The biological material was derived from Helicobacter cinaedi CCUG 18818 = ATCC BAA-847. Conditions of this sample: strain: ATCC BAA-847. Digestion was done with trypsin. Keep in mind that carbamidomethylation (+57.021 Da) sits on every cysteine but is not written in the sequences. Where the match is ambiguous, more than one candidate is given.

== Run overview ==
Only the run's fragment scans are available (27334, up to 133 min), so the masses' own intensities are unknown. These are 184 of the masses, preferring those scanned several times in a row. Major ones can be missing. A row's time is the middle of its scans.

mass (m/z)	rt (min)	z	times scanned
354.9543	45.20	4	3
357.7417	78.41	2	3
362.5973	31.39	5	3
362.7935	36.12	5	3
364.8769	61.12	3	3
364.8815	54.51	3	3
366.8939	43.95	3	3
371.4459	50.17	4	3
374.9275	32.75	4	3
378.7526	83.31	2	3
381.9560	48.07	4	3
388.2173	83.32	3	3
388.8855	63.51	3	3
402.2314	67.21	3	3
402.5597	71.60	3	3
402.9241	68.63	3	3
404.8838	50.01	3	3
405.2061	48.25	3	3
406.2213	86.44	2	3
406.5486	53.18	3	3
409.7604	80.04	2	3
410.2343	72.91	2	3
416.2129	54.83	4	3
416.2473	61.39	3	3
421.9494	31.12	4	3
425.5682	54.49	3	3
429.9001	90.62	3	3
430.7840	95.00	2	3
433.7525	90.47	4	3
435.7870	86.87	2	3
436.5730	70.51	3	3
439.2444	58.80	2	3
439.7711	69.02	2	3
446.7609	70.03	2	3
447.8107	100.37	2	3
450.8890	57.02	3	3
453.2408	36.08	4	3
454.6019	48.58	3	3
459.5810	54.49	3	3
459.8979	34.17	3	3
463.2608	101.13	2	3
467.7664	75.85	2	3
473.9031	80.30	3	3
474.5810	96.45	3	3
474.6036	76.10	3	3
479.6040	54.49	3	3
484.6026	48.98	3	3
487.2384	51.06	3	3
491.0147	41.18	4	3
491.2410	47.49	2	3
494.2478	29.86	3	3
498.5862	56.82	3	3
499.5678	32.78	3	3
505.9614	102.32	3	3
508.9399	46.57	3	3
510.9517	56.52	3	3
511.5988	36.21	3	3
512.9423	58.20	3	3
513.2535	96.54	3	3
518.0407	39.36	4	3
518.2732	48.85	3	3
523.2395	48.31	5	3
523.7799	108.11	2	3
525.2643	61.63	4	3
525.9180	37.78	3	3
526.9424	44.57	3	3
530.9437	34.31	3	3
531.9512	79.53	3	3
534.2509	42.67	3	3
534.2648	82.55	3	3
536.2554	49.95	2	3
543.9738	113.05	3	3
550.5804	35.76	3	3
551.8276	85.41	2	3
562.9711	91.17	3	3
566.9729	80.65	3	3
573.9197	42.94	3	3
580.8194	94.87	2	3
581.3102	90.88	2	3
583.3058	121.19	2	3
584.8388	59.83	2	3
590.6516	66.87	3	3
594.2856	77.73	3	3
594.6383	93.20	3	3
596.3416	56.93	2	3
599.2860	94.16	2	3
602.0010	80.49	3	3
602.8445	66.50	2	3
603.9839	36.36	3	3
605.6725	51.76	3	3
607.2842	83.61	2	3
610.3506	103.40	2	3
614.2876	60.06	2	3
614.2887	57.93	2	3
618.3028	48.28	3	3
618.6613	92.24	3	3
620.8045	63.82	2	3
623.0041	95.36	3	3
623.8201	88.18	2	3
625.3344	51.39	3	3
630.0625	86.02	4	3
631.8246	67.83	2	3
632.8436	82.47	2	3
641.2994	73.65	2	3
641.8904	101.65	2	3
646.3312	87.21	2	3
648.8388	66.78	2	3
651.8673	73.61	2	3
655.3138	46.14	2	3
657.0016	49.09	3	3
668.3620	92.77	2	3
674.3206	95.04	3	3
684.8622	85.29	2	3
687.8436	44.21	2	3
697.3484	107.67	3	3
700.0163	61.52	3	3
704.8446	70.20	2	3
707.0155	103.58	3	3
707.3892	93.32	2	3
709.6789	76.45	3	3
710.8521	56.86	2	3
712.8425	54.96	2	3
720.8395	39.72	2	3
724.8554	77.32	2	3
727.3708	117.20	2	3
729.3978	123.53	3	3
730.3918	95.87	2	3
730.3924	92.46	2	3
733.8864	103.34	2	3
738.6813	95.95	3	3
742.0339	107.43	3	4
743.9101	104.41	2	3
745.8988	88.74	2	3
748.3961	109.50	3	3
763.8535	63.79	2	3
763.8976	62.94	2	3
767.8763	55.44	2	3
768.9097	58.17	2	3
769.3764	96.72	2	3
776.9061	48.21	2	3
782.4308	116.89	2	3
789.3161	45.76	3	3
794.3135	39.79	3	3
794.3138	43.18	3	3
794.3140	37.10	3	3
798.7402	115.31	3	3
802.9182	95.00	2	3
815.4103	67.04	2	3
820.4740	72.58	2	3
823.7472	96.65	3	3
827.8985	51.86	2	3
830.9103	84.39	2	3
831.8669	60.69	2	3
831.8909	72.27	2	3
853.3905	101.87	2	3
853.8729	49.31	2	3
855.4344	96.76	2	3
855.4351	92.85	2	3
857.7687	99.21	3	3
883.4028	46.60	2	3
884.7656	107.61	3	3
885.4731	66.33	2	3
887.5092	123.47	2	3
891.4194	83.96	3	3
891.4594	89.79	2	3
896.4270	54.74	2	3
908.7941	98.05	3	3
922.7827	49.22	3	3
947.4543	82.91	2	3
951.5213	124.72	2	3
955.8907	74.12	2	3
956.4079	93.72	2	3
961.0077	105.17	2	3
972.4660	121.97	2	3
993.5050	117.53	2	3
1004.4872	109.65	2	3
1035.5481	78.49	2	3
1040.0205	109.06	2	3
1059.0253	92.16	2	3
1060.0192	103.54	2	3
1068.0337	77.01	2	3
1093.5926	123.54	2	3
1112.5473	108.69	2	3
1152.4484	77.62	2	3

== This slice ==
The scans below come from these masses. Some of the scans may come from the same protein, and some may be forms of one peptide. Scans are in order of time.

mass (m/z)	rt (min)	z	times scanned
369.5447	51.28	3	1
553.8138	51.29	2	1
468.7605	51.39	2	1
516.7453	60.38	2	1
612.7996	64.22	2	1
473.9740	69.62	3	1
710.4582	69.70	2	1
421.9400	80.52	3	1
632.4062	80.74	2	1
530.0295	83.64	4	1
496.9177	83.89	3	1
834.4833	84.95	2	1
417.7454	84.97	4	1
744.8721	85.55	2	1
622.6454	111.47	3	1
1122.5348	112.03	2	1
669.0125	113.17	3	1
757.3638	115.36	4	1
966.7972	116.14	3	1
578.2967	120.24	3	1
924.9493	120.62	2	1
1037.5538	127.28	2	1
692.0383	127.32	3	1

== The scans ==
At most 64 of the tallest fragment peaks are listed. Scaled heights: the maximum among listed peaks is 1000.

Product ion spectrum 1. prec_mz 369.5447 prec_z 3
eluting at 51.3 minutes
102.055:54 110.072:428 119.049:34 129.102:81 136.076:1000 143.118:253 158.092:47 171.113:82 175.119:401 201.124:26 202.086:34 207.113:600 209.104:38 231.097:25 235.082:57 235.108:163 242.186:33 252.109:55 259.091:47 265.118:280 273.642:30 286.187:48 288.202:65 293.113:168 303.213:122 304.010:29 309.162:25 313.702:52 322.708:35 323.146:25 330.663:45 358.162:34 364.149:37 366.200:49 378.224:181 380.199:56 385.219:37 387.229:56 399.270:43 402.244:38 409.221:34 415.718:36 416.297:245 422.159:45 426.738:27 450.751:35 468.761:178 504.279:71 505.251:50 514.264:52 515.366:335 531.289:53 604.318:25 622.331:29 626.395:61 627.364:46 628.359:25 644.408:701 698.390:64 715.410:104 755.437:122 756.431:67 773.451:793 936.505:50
Top candidate: VAYEEVLKR
P(correct): 99%
From: Phosphoribosylaminoimidazole-succinocarboxamide synthase (purC, A0ABN0BBS4)
Fragment annotation: 136.08: imm Y, 773.45: y6, 644.41: y5, 207.11: internal AY-CO, 175.12: y1, 515.37: y4, 265.12: internal YE-CO, 143.12: a2, 416.30: y3, 378.22: y6-H2O++, 468.76: y7++, 293.11: internal YE, 235.11: internal AY, 303.21: y2, 755.44: y6-H2O, 171.11: b2, 504.28: y8++, 756.43: y6-NH3, 626.40: y5-H2O, 387.23: y6++, 102.06: imm E, 313.70: y5-H2O++, 936.51: y7, 286.19: y2-NH3, 259.09: internal EE, 158.09: y1-NH3, 399.27: y3-NH3, 364.15: internal AYE, 322.71: y5++, 358.16: internal EEV, 242.19: internal LK, 231.10: internal EE-CO
Probable second peptide in the scan: VNHASIHALENLR [z=4] - 288.20: y2, 402.24: y3, 531.29: y4, 622.33: b6, 715.41: y6

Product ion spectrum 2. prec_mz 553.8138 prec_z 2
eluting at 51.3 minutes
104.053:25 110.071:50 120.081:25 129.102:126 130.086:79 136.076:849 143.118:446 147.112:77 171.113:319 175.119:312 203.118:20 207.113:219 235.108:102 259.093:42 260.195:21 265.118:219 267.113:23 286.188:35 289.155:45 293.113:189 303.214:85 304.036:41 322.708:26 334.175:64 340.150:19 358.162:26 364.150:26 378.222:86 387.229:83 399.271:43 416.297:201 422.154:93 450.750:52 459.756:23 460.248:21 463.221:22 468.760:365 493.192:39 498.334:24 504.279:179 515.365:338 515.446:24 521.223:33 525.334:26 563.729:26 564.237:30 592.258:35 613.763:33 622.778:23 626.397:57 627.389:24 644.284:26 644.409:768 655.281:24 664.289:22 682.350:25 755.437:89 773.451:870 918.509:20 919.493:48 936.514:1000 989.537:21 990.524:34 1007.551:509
Same neutral mass as scan 1, in a different charge state and at about the same time. Recurring here: scan 1's y4, y5, y5++, y6, y6++, y7, y7++ and y8++.
Top candidate: VAYEEVLKR
P(correct): 99%
From: Phosphoribosylaminoimidazole-succinocarboxamide synthase (purC, A0ABN0BBS4)
Fragment annotation: 936.51: y7, 773.45: y6, 136.08: imm Y, 644.41: y5, 1007.55: y8, 143.12: a2, 468.76: y7++, 515.37: y4, 171.11: b2, 175.12: y1, 207.11: internal AY-CO, 265.12: internal YE-CO, 416.30: y3, 293.11: internal YE, 504.28: y8++, 235.11: internal AY, 422.15: internal YEE, 755.44: y6-H2O, 378.22: y6-H2O++, 303.21: y2, 387.23: y6++, 334.18: b3, 626.40: y5-H2O, 919.49: y7-NH3, 399.27: y3-NH3, 259.09: internal EE, 493.19: internal AYEE, 286.19: y2-NH3, 592.26: b5, 990.52: y8-NH3, 521.22: internal YEEV, 358.16: internal EEV, 364.15: internal AYE, 322.71: y5++, 498.33: y4-NH3, 459.76: y7-H2O++, 463.22: b4, 989.54: y8-H2O, 460.25: y7-NH3++, 918.51: y7-H2O, 340.15: internal EEV-H2O

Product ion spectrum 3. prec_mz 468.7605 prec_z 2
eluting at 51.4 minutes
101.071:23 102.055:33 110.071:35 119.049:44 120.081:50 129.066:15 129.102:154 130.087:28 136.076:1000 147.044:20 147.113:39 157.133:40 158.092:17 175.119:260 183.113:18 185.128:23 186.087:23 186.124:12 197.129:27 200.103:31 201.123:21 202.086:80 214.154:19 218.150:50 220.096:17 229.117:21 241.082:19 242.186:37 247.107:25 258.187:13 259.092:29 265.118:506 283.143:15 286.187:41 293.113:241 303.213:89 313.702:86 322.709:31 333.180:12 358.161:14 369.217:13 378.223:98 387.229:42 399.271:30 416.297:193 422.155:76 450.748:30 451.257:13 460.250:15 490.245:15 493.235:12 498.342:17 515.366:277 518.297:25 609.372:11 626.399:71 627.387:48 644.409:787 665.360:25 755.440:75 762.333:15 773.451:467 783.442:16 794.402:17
Compared with scan 1, the neutral mass is about 170.11 Da lighter. Recurring here: that scan's y1, y2, y3, y4, y5, y5++, y6 and y6++.
Top candidate: YEEVLKR
P(correct): 99%
From: Phosphoribosylaminoimidazole-succinocarboxamide synthase (purC, A0ABN0BBS4)
Fragment annotation: 136.08: imm Y, 644.41: y5, 265.12: a2, 773.45: y6, 515.37: y4, 175.12: y1, 293.11: b2, 416.30: y3, 378.22: y6-H2O++, 303.21: y2, 313.70: y5-H2O++, 422.16: b3, 755.44: y6-H2O, 626.40: y5-H2O, 627.39: y5-NH3, 387.23: y6++, 286.19: y2-NH3, 242.19: internal LK, 102.06: imm E, 322.71: y5++, 399.27: y3-NH3, 259.09: internal EE, 201.12: internal EV-CO, 229.12: internal EV, 241.08: internal EE-H2O, 158.09: y1-NH3, 498.34: y4-NH3, 460.25: precursor-NH3++, 358.16: internal EEV, 258.19: y4++

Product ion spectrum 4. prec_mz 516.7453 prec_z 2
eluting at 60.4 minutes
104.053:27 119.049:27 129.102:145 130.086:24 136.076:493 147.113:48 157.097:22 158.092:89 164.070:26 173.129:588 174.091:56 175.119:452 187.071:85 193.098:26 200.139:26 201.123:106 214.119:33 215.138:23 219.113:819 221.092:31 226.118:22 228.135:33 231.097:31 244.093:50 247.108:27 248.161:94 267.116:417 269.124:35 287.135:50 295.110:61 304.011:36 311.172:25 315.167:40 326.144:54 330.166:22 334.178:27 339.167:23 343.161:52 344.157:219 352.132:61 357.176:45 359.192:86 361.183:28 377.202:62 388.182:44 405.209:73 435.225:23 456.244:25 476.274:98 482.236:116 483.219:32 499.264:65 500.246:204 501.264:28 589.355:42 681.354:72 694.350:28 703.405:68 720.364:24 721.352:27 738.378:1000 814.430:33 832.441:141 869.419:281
Top candidate: YMGYLTER
P(correct): 99%
From: 3-octaprenyl-4-hydroxybenzoate decarboxylase (yigC, A0AAI8MNU3)
Fragment annotation: 738.38: y6, 136.08: imm Y, 175.12: y1, 267.12: a2, 869.42: y7, 158.09: y1-NH3, 405.21: y3, 681.35: y5, 295.11: b2, 352.13: b3, 287.14: y2-NH3, 388.18: y3-NH3, 231.10: internal TE, 221.09: internal GY, 361.18: y6-NH3++, 501.26: y4-NH3, 721.35: y6-NH3, 334.18: internal GYL, 104.05: imm M, 193.10: internal GY-CO, 720.36: y6-H2O, 215.14: internal LT, 435.23: internal GYLT
Probable second peptide in the scan: SLENIVETK [z=2] - 147.11: y1, 201.12: b2, 248.16: y2, 330.17: b3, 377.20: y3, 476.27: y4, 589.36: y5, 832.44: y7

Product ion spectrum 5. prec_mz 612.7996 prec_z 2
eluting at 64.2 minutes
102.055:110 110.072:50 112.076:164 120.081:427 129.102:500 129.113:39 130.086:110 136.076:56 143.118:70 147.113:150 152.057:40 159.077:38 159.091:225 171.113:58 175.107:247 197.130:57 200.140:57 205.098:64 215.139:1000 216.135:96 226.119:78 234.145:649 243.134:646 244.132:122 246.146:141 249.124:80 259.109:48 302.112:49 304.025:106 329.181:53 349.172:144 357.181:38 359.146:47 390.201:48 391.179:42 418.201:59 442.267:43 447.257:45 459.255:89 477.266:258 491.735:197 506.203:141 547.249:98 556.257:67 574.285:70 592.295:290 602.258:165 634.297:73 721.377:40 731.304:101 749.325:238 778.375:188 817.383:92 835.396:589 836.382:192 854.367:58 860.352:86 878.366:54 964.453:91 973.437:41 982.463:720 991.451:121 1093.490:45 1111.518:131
Top candidate: LEFGWDKDSK
P(correct): 99%
From: Phosphoribosylaminoimidazole-succinocarboxamide synthase (purC, A0ABN0BBS4)
Fragment annotation: 215.14: a2, 982.46: y8, 234.15: y2, 243.13: b2, 835.40: y7, 129.10: y1-H2O, 120.08: imm F, 592.30: y5, 477.27: y4, 159.09: imm W, 491.74: y8++, 778.38: y6, 147.11: y1, 349.17: y3, 506.20: internal FGWD, 991.45: b8, 130.09: y1-NH3, 102.06: imm E, 547.25: y9-H2O++, 216.14: y2-H2O, 817.38: y7-H2O, 964.45: y8-H2O, 459.26: y4-H2O, 574.29: y5-H2O, 556.26: y9++, 205.10: internal FG, 418.20: y7++, 302.11: internal WD, 390.20: b3, 1093.49: y9-H2O, 391.18: internal FGW, 973.44: b8-H2O

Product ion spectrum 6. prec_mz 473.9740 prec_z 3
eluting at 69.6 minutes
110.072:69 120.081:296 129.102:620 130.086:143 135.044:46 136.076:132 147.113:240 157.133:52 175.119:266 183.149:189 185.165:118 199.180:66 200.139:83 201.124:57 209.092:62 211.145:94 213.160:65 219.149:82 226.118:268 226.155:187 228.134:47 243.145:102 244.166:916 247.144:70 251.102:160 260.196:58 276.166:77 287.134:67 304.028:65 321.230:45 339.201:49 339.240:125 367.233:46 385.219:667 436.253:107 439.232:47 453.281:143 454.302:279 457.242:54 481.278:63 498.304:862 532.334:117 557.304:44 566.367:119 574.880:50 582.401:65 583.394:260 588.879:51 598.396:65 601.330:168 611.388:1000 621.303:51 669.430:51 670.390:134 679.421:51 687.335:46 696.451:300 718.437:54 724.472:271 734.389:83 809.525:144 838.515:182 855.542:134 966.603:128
Top candidate: RLDLLINKPIPK
P(correct): 99%
From: 3-octaprenyl-4-hydroxybenzoate decarboxylase (yigC, A0AAI8MNU3)
Fragment annotation: 611.39: b5, 244.17: y2, 498.30: b4, 385.22: b3, 129.10: y1-H2O, 454.30: y4, 724.47: b6, 583.39: a5, 147.11: y1, 183.15: internal PI-CO, 226.16: y2-H2O, 838.52: b7, 809.53: y7, 130.09: y1-NH3, 453.28: internal INKP, 966.60: b8, 339.24: y3-H2O, 532.33: b9++, 243.15: internal NK, 211.15: internal PI, 200.14: internal IN-CO, 582.40: y5, 481.28: b4-NH3, 679.42: y6-NH3, 588.88: b10++, 228.13: internal IN

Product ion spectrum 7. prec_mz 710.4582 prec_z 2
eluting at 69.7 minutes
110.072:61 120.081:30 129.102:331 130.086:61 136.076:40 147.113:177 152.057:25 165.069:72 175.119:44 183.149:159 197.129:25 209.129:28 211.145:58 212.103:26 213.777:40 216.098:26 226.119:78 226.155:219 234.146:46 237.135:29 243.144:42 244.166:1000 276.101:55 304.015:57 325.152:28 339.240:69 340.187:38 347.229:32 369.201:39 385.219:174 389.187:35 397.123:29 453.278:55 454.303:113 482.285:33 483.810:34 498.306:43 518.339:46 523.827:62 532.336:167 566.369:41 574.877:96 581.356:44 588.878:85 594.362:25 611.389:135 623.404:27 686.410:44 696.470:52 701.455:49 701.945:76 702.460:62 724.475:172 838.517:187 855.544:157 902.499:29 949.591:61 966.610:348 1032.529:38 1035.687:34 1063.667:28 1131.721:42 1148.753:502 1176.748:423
The same neutral mass as scan 6, at another charge and at about the same time. Recurring here: scan 6's b6, b7, b8, b9++, b10++, y1, y2 and y4.
Top candidate: RLDLLINKPIPK
P(correct): 99%
From: 3-octaprenyl-4-hydroxybenzoate decarboxylase (yigC, A0AAI8MNU3)
Fragment annotation: 244.17: y2, 1148.75: a10, 1176.75: b10, 966.61: b8, 129.10: y1-H2O, 226.16: y2-H2O, 838.52: b7, 147.11: y1, 385.22: b3, 724.48: b6, 532.34: b9++, 183.15: internal PI-CO, 611.39: b5, 454.30: y4, 588.88: b10++, 701.95: precursor-NH3++, 339.24: y3-H2O, 523.83: b9-NH3++, 949.59: b8-NH3, 130.09: y1-NH3, 211.15: internal PI, 701.46: precursor-H2O++, 498.31: b4, 243.14: internal NK, 1035.69: y9, 483.81: b8++, 1063.67: b9, 623.40: y11-H2O++, 594.36: b5-NH3

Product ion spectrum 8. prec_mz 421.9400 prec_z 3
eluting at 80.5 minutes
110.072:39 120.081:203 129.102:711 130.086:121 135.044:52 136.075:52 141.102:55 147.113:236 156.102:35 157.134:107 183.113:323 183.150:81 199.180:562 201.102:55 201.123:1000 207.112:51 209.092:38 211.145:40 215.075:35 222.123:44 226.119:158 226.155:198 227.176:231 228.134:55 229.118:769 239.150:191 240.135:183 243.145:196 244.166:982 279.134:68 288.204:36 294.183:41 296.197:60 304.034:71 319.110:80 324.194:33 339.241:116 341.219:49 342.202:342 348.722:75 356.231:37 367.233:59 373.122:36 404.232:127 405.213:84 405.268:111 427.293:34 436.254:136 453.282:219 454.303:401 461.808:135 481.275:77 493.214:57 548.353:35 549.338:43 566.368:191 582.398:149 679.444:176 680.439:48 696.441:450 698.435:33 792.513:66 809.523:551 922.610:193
Relative to scan 6, this peptide measures about 156.10 Da lighter. Shared peaks include scan 6's y1, y2, y4, y5 and y7. Moved by the same mass: scan 6's b3 to 229.12 (b2 here), b4 to 342.20 (b3 here).
Top candidate: LDLLINKPIPK
P(correct): 99%
From: 3-octaprenyl-4-hydroxybenzoate decarboxylase (yigC, A0AAI8MNU3)
Fragment annotation: 201.12: a2, 244.17: y2, 229.12: b2, 129.10: y1-H2O, 199.18: internal LL-CO, 809.52: y7, 696.44: y6, 454.30: y4, 342.20: b3, 147.11: y1, 227.18: internal LL, 453.28: internal INKP, 226.16: y2-H2O, 243.15: internal NK, 922.61: y8, 582.40: y5, 461.81: y8++, 130.09: y1-NH3, 339.24: y3-H2O, 405.27: y7++, 183.15: internal PI-CO, 348.72: y6++, 228.13: internal IN, 341.22: internal LIN, 211.15: internal PI, 356.23: internal INK, 324.19: b3-H2O

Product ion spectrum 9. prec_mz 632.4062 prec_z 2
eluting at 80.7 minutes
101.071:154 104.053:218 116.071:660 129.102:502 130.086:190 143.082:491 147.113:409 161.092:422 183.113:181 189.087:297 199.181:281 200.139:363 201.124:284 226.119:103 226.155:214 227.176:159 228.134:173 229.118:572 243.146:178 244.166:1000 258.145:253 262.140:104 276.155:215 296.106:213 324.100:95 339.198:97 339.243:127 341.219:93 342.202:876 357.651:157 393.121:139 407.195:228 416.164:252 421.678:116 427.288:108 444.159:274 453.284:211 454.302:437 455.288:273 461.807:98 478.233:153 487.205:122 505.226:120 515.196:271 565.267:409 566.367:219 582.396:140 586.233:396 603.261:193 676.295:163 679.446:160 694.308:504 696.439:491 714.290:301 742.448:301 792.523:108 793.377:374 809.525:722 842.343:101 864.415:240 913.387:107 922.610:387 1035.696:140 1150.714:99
The same neutral mass as scan 8, in a different charge state and at about the same time. Recurring here: scan 8's y1, y2, y4, y5, y6, y7, y8 and y8++.
Top candidate: LDLLINKPIPK
P(correct): 99%
From: 3-octaprenyl-4-hydroxybenzoate decarboxylase (yigC, A0AAI8MNU3)
Fragment annotation: 244.17: y2, 342.20: b3, 809.53: y7, 229.12: b2, 129.10: y1-H2O, 696.44: y6, 454.30: y4, 147.11: y1, 922.61: y8, 201.12: a2, 455.29: b4, 226.16: y2-H2O, 453.28: internal INKP, 130.09: y1-NH3, 1035.70: y9, 582.40: y5, 427.29: a4, 1150.71: y10, 461.81: y8++, 341.22: internal LIN

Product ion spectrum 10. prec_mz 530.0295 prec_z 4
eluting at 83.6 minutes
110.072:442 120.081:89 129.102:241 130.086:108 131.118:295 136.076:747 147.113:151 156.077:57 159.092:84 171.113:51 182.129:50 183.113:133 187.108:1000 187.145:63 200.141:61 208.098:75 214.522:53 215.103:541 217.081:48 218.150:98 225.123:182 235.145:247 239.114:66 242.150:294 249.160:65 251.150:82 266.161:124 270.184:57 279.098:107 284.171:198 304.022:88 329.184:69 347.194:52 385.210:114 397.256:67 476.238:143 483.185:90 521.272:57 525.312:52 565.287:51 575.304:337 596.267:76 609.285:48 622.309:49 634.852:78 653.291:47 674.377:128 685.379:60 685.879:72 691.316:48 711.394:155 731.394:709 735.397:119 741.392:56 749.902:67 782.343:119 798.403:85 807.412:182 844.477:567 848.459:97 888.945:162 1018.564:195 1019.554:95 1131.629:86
Top candidate: LQVYDETHLGLHWQIHK
P(correct): 99%
From: 3-octaprenyl-4-hydroxybenzoate decarboxylase (yigC, A0AAI8MNU3)
Fragment annotation: 136.08: imm Y, 110.07: imm H, 242.15: b2, 129.10: y1-H2O, 284.17: y2, 1018.56: y8, 225.12: b2-NH3, 807.41: y13++, 888.95: y14++, 711.39: y5, 147.11: y1, 266.16: y2-H2O, 130.09: y1-NH3, 848.46: y6, 483.19: internal DETH, 798.40: y13-H2O++, 159.09: imm W, 634.85: y10++, 685.88: y11++ iso1, 397.26: y3, 749.90: y12++, 685.38: y11++, 741.39: y12-NH3++, 525.31: y4, 565.29: internal LHWQ

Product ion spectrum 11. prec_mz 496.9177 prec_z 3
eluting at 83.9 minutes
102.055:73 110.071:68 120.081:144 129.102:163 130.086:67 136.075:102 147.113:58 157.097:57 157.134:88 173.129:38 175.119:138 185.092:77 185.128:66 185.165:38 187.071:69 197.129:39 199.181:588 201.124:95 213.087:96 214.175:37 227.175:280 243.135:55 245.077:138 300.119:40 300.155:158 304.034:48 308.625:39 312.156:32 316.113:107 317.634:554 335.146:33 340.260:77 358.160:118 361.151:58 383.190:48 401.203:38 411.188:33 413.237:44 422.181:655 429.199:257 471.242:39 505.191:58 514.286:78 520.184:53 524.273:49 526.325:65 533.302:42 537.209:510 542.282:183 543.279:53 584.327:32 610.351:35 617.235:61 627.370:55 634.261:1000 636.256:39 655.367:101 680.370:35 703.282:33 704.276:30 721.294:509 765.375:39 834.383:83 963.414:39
Top candidate: IILADEISPDSCR
P(correct): 99%
From: Phosphoribosylaminoimidazole-succinocarboxamide synthase (purC, A0ABN0BBS4)
Fragment annotation: 634.26: y5, 422.18: y3, 199.18: a2, 317.63: y5++, 537.21: y4, 721.29: y6, 227.18: b2, 429.20: internal LADE, 300.16: internal LAD, 245.08: internal DE, 175.12: y1, 358.16: internal DEI, 316.11: internal ADE, 655.37: b6, 213.09: internal PD, 201.12: internal IS, 157.13: internal LA-CO, 834.38: y7, 185.09: internal SP, 340.26: b3, 102.06: imm E, 187.07: internal AD, 185.13: internal LA, 526.33: b5, 617.24: y5-NH3, 361.15: y6++, 157.10: internal SP-CO, 243.14: internal EI, 627.37: a6, 520.18: y4-NH3, 413.24: internal ILAD, 300.12: internal SPD, 963.41: y8, 173.13: internal IS-CO, 335.15: y2, 703.28: y6-H2O

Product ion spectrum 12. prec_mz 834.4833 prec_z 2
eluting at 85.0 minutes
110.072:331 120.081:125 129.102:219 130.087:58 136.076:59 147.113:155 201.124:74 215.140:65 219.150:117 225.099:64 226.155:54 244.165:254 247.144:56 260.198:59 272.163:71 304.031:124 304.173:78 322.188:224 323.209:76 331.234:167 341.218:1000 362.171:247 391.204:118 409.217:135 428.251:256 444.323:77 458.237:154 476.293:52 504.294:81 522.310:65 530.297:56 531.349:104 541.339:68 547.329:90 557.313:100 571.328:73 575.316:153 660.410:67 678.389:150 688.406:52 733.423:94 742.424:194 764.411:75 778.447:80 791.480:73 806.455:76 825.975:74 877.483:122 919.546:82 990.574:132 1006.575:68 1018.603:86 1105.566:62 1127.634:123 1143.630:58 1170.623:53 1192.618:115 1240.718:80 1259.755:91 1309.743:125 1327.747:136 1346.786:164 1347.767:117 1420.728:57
Top candidate: IAHSLQNLLHLSPPK
P(correct): 99%
From: 3-octaprenyl-4-hydroxybenzoate decarboxylase (yigC, A0AAI8MNU3)
Fragment annotation: 341.22: y3, 110.07: imm H, 428.25: y4, 244.17: y2, 322.19: b3, 129.10: y1-H2O, 742.42: y13++, 1346.79: y12, 147.11: y1, 678.39: y6, 1327.75: b12, 409.22: b4, 990.57: b9, 1309.74: b12-H2O, 1127.63: b10, 877.48: b8, 391.20: b4-H2O, 733.42: y13-H2O++, 1259.76: y11, 1018.60: y9, 504.29: b5-H2O, 1240.72: b11, 304.17: b3-H2O, 323.21: y3-H2O, 764.41: b7, 201.12: internal SL, 825.98: precursor-NH3++, 791.48: y7, 541.34: y5, 522.31: b5, 225.10: internal HS, 130.09: y1-NH3, 226.16: y2-H2O

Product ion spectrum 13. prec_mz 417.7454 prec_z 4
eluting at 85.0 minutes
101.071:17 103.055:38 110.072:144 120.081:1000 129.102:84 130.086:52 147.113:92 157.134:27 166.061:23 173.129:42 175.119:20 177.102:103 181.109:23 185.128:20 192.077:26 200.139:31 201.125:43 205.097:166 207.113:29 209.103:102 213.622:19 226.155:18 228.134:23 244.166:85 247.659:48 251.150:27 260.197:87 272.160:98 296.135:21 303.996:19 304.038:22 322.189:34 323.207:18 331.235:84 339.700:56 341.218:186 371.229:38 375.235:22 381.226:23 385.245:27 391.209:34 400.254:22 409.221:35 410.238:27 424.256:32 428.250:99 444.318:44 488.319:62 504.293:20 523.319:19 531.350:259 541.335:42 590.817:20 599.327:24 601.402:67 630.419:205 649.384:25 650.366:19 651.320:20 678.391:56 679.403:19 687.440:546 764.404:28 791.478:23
Same neutral mass as scan 12, at another charge and at about the same time. The peaks in common include that scan's b7, y1, y2, y3, y4, y5, y6 and y7.
Top candidate: IAHSLQNLLHLSPPK
P(correct): 99%
From: 3-octaprenyl-4-hydroxybenzoate decarboxylase (yigC, A0AAI8MNU3)
Fragment annotation: 341.22: y3, 110.07: imm H, 428.25: y4, 147.11: y1, 244.17: y2, 129.10: y1-H2O, 678.39: y6, 339.70: y6++, 130.09: y1-NH3, 541.34: y5, 409.22: b4, 391.21: b4-H2O, 322.19: b3, 764.40: b7, 410.24: y4-H2O, 157.13: a2, 381.23: a4, 791.48: y7, 296.14: internal AHS, 504.29: b5-H2O, 185.13: b2, 523.32: y5-H2O, 650.37: b6, 323.21: y3-H2O, 226.16: y2-H2O, 101.07: imm Q
Probable second peptide in the scan: FGVSLALK [z=2] - 205.10: b2, 260.20: y2, 331.24: y3, 444.32: y4, 531.35: y5, 630.42: y6, 687.44: y7

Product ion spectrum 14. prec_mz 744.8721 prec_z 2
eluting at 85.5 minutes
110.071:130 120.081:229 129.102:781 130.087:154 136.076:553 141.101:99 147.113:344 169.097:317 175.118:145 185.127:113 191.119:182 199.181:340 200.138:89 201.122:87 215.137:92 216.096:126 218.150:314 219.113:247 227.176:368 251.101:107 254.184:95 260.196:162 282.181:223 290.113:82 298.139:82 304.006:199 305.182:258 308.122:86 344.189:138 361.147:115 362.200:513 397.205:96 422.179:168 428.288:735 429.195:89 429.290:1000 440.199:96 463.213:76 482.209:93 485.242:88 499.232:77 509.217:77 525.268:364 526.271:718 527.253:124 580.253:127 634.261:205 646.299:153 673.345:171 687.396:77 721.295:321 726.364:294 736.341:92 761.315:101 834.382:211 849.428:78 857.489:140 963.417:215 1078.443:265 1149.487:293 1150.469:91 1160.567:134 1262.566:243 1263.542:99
Same neutral mass as scan 11, at another charge, but 2 min later. Recurring here: that scan's b2, y1, y3, y5, y6, y6++, y7 and y8.
Top candidate: IILADEISPDSCR
P(correct): 99%
From: Phosphoribosylaminoimidazole-succinocarboxamide synthase (purC, A0ABN0BBS4)
Fragment annotation: 227.18: b2, 199.18: a2, 721.30: y6, 1149.49: y10, 1078.44: y9, 1262.57: y11, 963.42: y8, 834.38: y7, 634.26: y5, 422.18: y3, 175.12: y1, 361.15: y6++, 482.21: y8++, 429.20: internal LADE

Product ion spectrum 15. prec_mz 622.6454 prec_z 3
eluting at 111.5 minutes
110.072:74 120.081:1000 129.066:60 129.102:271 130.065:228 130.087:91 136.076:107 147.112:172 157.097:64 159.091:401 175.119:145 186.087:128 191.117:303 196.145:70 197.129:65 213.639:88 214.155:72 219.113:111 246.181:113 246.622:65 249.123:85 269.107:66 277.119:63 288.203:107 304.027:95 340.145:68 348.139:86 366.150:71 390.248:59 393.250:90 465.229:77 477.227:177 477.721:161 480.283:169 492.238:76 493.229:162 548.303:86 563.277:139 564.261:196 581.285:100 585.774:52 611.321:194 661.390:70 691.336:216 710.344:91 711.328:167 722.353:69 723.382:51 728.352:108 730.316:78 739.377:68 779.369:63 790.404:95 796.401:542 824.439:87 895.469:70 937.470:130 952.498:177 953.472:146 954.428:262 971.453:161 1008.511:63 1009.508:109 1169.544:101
Top candidate: QIMHAFWGVGQMSFVK
P(correct): 99%
From: 3-octaprenyl-4-hydroxybenzoate decarboxylase (yigC, A0AAI8MNU3)
Fragment annotation: 120.08: imm F, 796.40: y7, 159.09: imm W, 129.10: y1-H2O, 954.43: b8-NH3, 564.26: b5-NH3, 611.32: y5, 477.23: b8-H2O++, 952.50: y9, 147.11: y1, 480.28: y4, 711.33: b6-NH3, 477.72: b8-NH3++, 971.45: b8, 563.28: b5-H2O, 186.09: internal GQ, 246.18: y2, 728.35: b6, 581.29: b5, 130.09: y1-NH3, 710.34: b6-H2O, 393.25: y3, 348.14: internal MSF-H2O, 492.24: b4-H2O, 110.07: imm H, 214.16: a2, 366.15: internal MSF, 895.47: y8, 722.35: y6-NH3, 340.15: internal MHA, 739.38: y6, 269.11: internal MH, 197.13: y3++, 246.62: b4-H2O++, 157.10: internal GV, 779.37: y7-NH3
Probable second peptide in the scan: AFFESLCAFVGEDSKR [z=3] - 175.12: y1, 219.11: b2, 390.25: y3, 691.34: y6, 790.40: y7, 937.47: y8, 1008.51: y9

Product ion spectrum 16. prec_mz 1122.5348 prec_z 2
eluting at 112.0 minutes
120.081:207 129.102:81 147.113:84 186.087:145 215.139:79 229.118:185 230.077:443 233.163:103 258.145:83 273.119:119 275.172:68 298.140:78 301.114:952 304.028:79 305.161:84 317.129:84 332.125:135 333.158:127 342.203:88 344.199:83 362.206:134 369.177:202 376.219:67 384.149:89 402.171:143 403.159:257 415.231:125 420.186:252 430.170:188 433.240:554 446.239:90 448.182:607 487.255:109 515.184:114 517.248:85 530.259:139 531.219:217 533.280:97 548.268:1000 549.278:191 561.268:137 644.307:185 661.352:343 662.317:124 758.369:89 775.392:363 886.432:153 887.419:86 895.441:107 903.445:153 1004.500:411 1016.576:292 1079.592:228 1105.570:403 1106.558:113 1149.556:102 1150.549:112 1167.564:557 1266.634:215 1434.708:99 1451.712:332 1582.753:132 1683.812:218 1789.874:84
Top candidate: DGGAFITMGQVYTQNLN[Deamidated]GTQK
P(correct): 99%
From: 3-octaprenyl-4-hydroxybenzoate decarboxylase (yigC, A0AAI8MNU3)
Fragment annotation: 548.27: y5, 301.11: b4, 448.18: b5, 1167.56: y10, 433.24: y4, 230.08: b3, 1004.50: y9, 775.39: y7, 661.35: y6, 1451.71: y13, 420.19: a5, 1683.81: y15, 1266.63: y11, 120.08: imm F, 430.17: b5-H2O, 644.31: b7-H2O, 229.12: internal LN[Deamidated], 886.43: y8-NH3, 903.45: y8, 186.09: internal GQ, 530.26: y5-H2O, 561.27: b6, 362.21: internal FIT, 1582.75: y14, 333.16: internal GGAF, 415.23: y4-H2O, 662.32: b7, 273.12: a4, 1150.55: y10-H2O iso1, 1149.56: y10-H2O, 758.37: y7-NH3, 147.11: y1, 317.13: internal MGQ, 344.20: internal FIT-H2O, 258.15: y2-NH3, 129.10: y1-H2O, 215.14: internal IT, 275.17: y2, 376.22: y3

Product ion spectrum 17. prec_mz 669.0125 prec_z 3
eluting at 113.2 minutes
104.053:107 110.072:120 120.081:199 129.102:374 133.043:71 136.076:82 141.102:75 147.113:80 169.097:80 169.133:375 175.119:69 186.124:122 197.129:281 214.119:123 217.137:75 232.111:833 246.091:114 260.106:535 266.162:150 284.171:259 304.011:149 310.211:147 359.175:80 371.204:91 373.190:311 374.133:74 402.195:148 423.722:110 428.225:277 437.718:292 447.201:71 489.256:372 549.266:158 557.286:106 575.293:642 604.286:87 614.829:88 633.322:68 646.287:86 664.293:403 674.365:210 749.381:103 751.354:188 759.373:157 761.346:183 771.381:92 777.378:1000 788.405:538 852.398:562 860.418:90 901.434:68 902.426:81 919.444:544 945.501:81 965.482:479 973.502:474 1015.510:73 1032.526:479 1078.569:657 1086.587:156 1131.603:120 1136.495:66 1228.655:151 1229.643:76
Top candidate: SGKEFDIPVLMNVFGSHK
P(correct): 99%
From: 3-octaprenyl-4-hydroxybenzoate decarboxylase (yigC, A0AAI8MNU3)
Fragment annotation: 777.38: b7, 575.29: y5, 919.44: y8, 788.41: y7, 1032.53: y9, 973.50: b9, 664.29: b6, 169.13: internal PV-CO, 129.10: y1-H2O, 437.72: b8++, 197.13: internal PV, 428.23: y4, 284.17: y2, 674.37: y6, 120.08: imm F, 549.27: b5, 759.37: b7-H2O, 1086.59: b10, 1228.66: y11, 266.16: y2-H2O, 402.20: b4, 310.21: internal IPV, 214.12: internal NV, 186.12: internal GK, 110.07: imm H, 1131.60: y10, 246.09: internal MN, 104.05: imm M, 557.29: y5-H2O, 749.38: a7, 771.38: y7-NH3, 371.20: y3, 614.83: y11++, 646.29: b6-H2O, 945.50: a9, 902.43: y8-NH3, 359.18: internal LMN, 147.11: y1, 1015.51: y9-NH3, 901.43: y8-H2O

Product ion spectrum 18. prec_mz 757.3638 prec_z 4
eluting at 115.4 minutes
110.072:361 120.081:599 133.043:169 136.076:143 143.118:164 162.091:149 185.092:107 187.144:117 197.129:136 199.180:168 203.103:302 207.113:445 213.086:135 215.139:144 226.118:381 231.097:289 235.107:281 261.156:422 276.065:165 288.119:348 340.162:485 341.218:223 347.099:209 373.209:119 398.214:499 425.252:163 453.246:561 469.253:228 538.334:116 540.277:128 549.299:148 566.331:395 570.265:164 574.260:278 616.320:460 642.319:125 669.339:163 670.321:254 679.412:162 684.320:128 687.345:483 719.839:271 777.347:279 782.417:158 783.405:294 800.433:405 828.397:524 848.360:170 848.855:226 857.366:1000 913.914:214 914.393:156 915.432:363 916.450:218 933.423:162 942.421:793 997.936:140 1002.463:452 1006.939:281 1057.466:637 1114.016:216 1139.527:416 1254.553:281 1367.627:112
Top candidate: FSPQNLLITEGICDALDHSSPDFAHGGK
P(correct): 99%
From: 3-octaprenyl-4-hydroxybenzoate decarboxylase (yigC, A0AAI8MNU3)
Fragment annotation: 857.37: y16++, 942.42: y18++, 1057.47: y20++, 120.08: imm F, 453.25: internal PQNL, 828.40: y8, 398.21: y4, 340.16: internal PQN, 687.35: b6, 616.32: y6, 1002.46: y10, 207.11: a2, 261.16: y3, 1139.53: y11, 800.43: b7, 566.33: internal PQNLL, 226.12: internal PQ, 915.43: y9, 110.07: imm H, 288.12: internal TEG, 203.10: internal TE-CO, 783.41: b7-NH3, 231.10: internal TE, 235.11: b2, 1254.55: y12, 1006.94: y19++, 777.35: y15++, 574.26: b5, 719.84: y14++, 670.32: b6-NH3, 469.25: y5, 848.86: y16-NH3++, 341.22: internal NLL, 1114.02: y21++, 913.91: y17++, 347.10: internal CDA, 848.36: y16-H2O++, 133.04: imm C(cam), 276.07: internal CD, 570.27: y11++, 669.34: b6-H2O, 679.41: internal PQNLLI, 933.42: y18-H2O++, 782.42: b7-H2O, 215.14: internal IT, 997.94: y19-H2O++, 197.13: internal IT-H2O, 213.09: internal PD, 684.32: y13++, 187.14: internal IT-CO, 1367.63: y13, 185.09: internal SP

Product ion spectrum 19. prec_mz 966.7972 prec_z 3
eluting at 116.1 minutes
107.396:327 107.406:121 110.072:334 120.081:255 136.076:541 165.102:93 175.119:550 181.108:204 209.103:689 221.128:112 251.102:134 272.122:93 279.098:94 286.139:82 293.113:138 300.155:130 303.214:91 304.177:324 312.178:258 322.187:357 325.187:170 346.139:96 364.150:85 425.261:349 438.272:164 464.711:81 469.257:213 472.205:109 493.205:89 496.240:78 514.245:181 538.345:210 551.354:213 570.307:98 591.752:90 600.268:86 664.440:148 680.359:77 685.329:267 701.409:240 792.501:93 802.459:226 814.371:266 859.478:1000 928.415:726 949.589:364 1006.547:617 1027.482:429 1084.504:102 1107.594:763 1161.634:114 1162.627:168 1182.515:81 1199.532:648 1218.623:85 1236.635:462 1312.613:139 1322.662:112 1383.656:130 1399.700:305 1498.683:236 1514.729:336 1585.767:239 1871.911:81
Top candidate: HAIFTDENVGDLADYETFGTYILHR via the M+1 peak
P(correct): 99%
From: 3-octaprenyl-4-hydroxybenzoate decarboxylase (yigC, A0AAI8MNU3)
Fragment annotation: 859.48: y7, 1107.59: y9, 928.42: b8, 209.10: b2, 1199.53: b11, 1006.55: y8, 175.12: y1, 136.08: imm Y, 1236.64: y10, 1027.48: b9, 322.19: b3, 425.26: y3, 1514.73: y12, 110.07: imm H, 304.18: b3-H2O, 1399.70: y11, 685.33: b6, 814.37: b7, 312.18: y2, 120.08: imm F, 701.41: y5, 1585.77: y13, 1498.68: b14, 802.46: y6, 469.26: b4, 538.35: y4, 181.11: a2, 514.25: b9++, 1312.61: b12, 293.11: internal YE, 251.10: internal DY-CO, 1383.66: b13, 300.16: internal DLA, 1084.50: b10, 570.31: b5, 346.14: internal FTD-H2O, 279.10: internal DY, 272.12: internal VGD, 591.75: b11-NH3++, 600.27: b11++, 1218.62: y10-H2O, 364.15: internal FTD, 286.14: internal GDL, 464.71: b8++, 1182.52: b11-NH3

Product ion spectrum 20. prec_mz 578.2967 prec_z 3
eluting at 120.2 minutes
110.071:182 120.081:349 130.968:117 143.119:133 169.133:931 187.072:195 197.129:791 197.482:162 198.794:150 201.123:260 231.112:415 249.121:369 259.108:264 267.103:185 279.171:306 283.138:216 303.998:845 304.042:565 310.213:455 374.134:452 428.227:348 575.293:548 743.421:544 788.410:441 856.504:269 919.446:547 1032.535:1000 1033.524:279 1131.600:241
Compared with scan 17, the neutral mass is about 272.15 Da lighter. The peaks in common include that scan's y4, y5, y7, y8, y9 and y10.
Top candidate: EFDIPVLMNVFGSHK
P(correct): 90%
From: 3-octaprenyl-4-hydroxybenzoate decarboxylase (yigC, A0AAI8MNU3)
Fragment annotation: 1032.54: y9, 169.13: internal PV-CO, 197.13: internal PV, 575.29: y5, 919.45: y8, 310.21: internal IPV, 374.13: b3-H2O, 788.41: y7, 249.12: a2, 120.08: imm F, 428.23: y4, 259.11: b2-H2O, 1131.60: y10, 110.07: imm H

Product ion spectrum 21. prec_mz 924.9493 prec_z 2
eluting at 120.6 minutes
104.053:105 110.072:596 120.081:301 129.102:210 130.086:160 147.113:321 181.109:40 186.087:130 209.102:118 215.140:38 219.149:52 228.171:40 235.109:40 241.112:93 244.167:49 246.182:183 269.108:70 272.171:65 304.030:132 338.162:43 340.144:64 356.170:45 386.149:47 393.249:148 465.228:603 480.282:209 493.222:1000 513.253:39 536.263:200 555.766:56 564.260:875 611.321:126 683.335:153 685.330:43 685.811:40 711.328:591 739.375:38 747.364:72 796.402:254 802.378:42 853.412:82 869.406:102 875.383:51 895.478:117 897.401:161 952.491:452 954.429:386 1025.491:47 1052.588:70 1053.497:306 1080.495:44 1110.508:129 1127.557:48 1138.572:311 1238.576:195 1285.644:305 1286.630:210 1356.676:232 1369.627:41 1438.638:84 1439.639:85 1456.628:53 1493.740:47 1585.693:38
Against scan 15, this peptide measures about 17.03 Da lighter. The peaks in common include scan 15's y2, y3, y4, y5, y6, y7, y8 and y9. Moved by the same mass: that scan's b5 to 564.26, b6 to 711.33, b8 to 954.43.
Top candidate: [Gln->pyro-Glu]-QIMHAFWGVGQMSFVK
P(correct): 99%
From: 3-octaprenyl-4-hydroxybenzoate decarboxylase (yigC, A0AAI8MNU3)
Fragment annotation: 493.22: b4, 564.26: b5, 465.23: a4, 110.07: imm H, 711.33: b6, 952.49: y9, 954.43: b8, 147.11: y1, 1138.57: y10, 1053.50: b9, 1285.64: y11, 120.08: imm F, 796.40: y7, 1356.68: y12, 129.10: y1-H2O, 480.28: y4, 536.26: a5, 1238.58: b11, 246.18: y2, 897.40: b7, 130.09: y1-NH3, 683.34: a6, 393.25: y3, 186.09: internal GQ, 1110.51: b10, 611.32: y5, 209.10: internal HA, 895.48: y8, 104.05: imm M, 869.41: a7, 241.11: internal MH-CO, 1439.64: b13-NH3, 1438.64: b13-H2O, 747.36: y13++, 269.11: internal MH, 340.14: internal MHA, 555.77: b10++, 1493.74: y13, 356.17: internal HAF, 1369.63: b12, 181.11: internal HA-CO, 228.17: y2-H2O, 235.11: internal SF, 1585.69: b14-H2O, 739.38: y6

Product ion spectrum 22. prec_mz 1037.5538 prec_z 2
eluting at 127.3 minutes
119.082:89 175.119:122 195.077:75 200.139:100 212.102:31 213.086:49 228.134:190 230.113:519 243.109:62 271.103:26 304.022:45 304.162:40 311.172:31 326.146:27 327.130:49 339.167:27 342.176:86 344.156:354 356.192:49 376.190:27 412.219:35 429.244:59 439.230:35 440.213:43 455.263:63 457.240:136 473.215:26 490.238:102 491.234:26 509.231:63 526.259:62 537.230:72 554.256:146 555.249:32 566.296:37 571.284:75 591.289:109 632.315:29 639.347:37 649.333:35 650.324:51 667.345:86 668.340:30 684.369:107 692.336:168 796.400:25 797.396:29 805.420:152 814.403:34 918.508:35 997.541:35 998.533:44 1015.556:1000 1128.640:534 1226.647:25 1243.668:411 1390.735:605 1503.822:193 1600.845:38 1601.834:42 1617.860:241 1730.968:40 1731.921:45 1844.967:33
Top candidate: TQNLNLFDLPILTTWER
P(correct): 99%
From: 3-octaprenyl-4-hydroxybenzoate decarboxylase (yigC, A0AAI8MNU3)
Fragment annotation: 1015.56: y8, 1390.74: y11, 1128.64: y9, 230.11: b2, 1243.67: y10, 344.16: b3, 1617.86: y13, 1503.82: y12, 228.13: internal NL, 692.34: y5, 805.42: y6, 554.26: b5-NH3, 457.24: b4, 175.12: y1, 591.29: y4, 684.37: b6, 490.24: y3, 200.14: internal NL-CO, 342.18: internal NLN, 667.35: b6-NH3, 571.28: b5, 455.26: internal NLNL, 243.11: internal QN, 429.24: a4, 213.09: b2-NH3, 327.13: b3-NH3, 356.19: internal QNL, 998.53: y8-NH3, 440.21: b4-NH3, 304.16: y2, 1600.85: y13-NH3, 439.23: b4-H2O, 918.51: y7, 997.54: y8-H2O, 814.40: b7-NH3, 212.10: b2-H2O, 326.15: b3-H2O, 376.19: internal LFD, 473.22: y3-NH3, 1226.65: y10-NH3

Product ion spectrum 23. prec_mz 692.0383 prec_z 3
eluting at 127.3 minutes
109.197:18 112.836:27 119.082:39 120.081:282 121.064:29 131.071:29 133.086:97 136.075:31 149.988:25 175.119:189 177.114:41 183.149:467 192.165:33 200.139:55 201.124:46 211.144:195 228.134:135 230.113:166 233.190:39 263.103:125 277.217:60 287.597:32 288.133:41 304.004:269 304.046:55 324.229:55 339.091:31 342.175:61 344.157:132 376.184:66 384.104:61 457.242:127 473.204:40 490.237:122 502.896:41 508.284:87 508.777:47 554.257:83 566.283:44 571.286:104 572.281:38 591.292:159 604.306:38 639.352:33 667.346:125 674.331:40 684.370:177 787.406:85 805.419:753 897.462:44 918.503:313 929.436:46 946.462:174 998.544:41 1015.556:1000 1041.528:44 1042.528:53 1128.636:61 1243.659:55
The same neutral mass as scan 22, in a different charge state and at about the same time. Recurring here: scan 22's y1, y3, y4, y6, y7, y8, y9 and y10.
Top candidate: TQNLNLFDLPILTTWER
P(correct): 99%
From: 3-octaprenyl-4-hydroxybenzoate decarboxylase (yigC, A0AAI8MNU3)
Fragment annotation: 1015.56: y8, 805.42: y6, 183.15: internal LP-CO, 918.50: y7, 120.08: imm F, 211.14: internal LP, 175.12: y1, 684.37: b6, 946.46: b8, 230.11: b2, 591.29: y4, 228.13: internal NL, 344.16: b3, 457.24: b4, 667.35: b6-NH3, 263.10: internal FD, 490.24: y3, 571.29: b5, 508.28: y8++, 787.41: y6-H2O, 554.26: b5-NH3, 376.18: internal LFD, 342.18: internal NLN, 1128.64: y9, 1243.66: y10, 324.23: internal LPI, 200.14: internal NL-CO, 1042.53: b9-NH3, 929.44: b8-NH3, 1041.53: b9-H2O, 998.54: y8-NH3, 288.13: internal TW, 674.33: y5-H2O

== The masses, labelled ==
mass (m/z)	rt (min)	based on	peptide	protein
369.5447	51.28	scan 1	VAYEEVLKR	purC
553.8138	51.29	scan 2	VAYEEVLKR	purC
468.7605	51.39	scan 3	YEEVLKR	purC
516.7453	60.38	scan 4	YMGYLTER	yigC
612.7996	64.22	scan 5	LEFGWDKDSK	purC
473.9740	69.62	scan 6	RLDLLINKPIPK	yigC
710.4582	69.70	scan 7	RLDLLINKPIPK	yigC
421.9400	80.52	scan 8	LDLLINKPIPK	yigC
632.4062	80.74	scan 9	LDLLINKPIPK	yigC
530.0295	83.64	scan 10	LQVYDETHLGLHWQIHK	yigC
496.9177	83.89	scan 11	IILADEISPDSCR	purC
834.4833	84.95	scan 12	IAHSLQNLLHLSPPK	yigC
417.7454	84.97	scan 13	IAHSLQNLLHLSPPK	yigC
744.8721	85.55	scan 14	IILADEISPDSCR	purC
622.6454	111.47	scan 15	QIMHAFWGVGQMSFVK	yigC
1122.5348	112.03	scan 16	DGGAFITMGQVYTQNLN[Deamidated]GTQK	yigC
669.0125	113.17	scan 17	SGKEFDIPVLMNVFGSHK	yigC
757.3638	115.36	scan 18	FSPQNLLITEGICDALDHSSPDFAHGGK	yigC
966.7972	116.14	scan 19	HAIFTDENVGDLADYETFGTYILHR via the M+1 peak	yigC
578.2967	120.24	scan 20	EFDIPVLMNVFGSHK	yigC
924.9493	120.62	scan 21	[Gln->pyro-Glu]-QIMHAFWGVGQMSFVK	yigC
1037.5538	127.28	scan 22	TQNLNLFDLPILTTWER	yigC
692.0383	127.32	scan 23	TQNLNLFDLPILTTWER	yigC

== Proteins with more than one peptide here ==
- Scans 1, 2, 3, 5, 11 and 14: 4 peptides of Phosphoribosylaminoimidazole-succinocarboxamide synthase (purC, A0ABN0BBS4). These scans cover residues 179-201 and 225-233 of its 237 residues.
- Scans 4, 6, 7, 8, 9, 10, 12, 13, 15, 16, 17, 18, 19, 20, 21, 22 and 23: 12 peptides of 3-octaprenyl-4-hydroxybenzoate decarboxylase (yigC, A0AAI8MNU3). These scans cover residues 57-101, 136-173, 180-196, 328-335 and 377-445 of its 613 residues.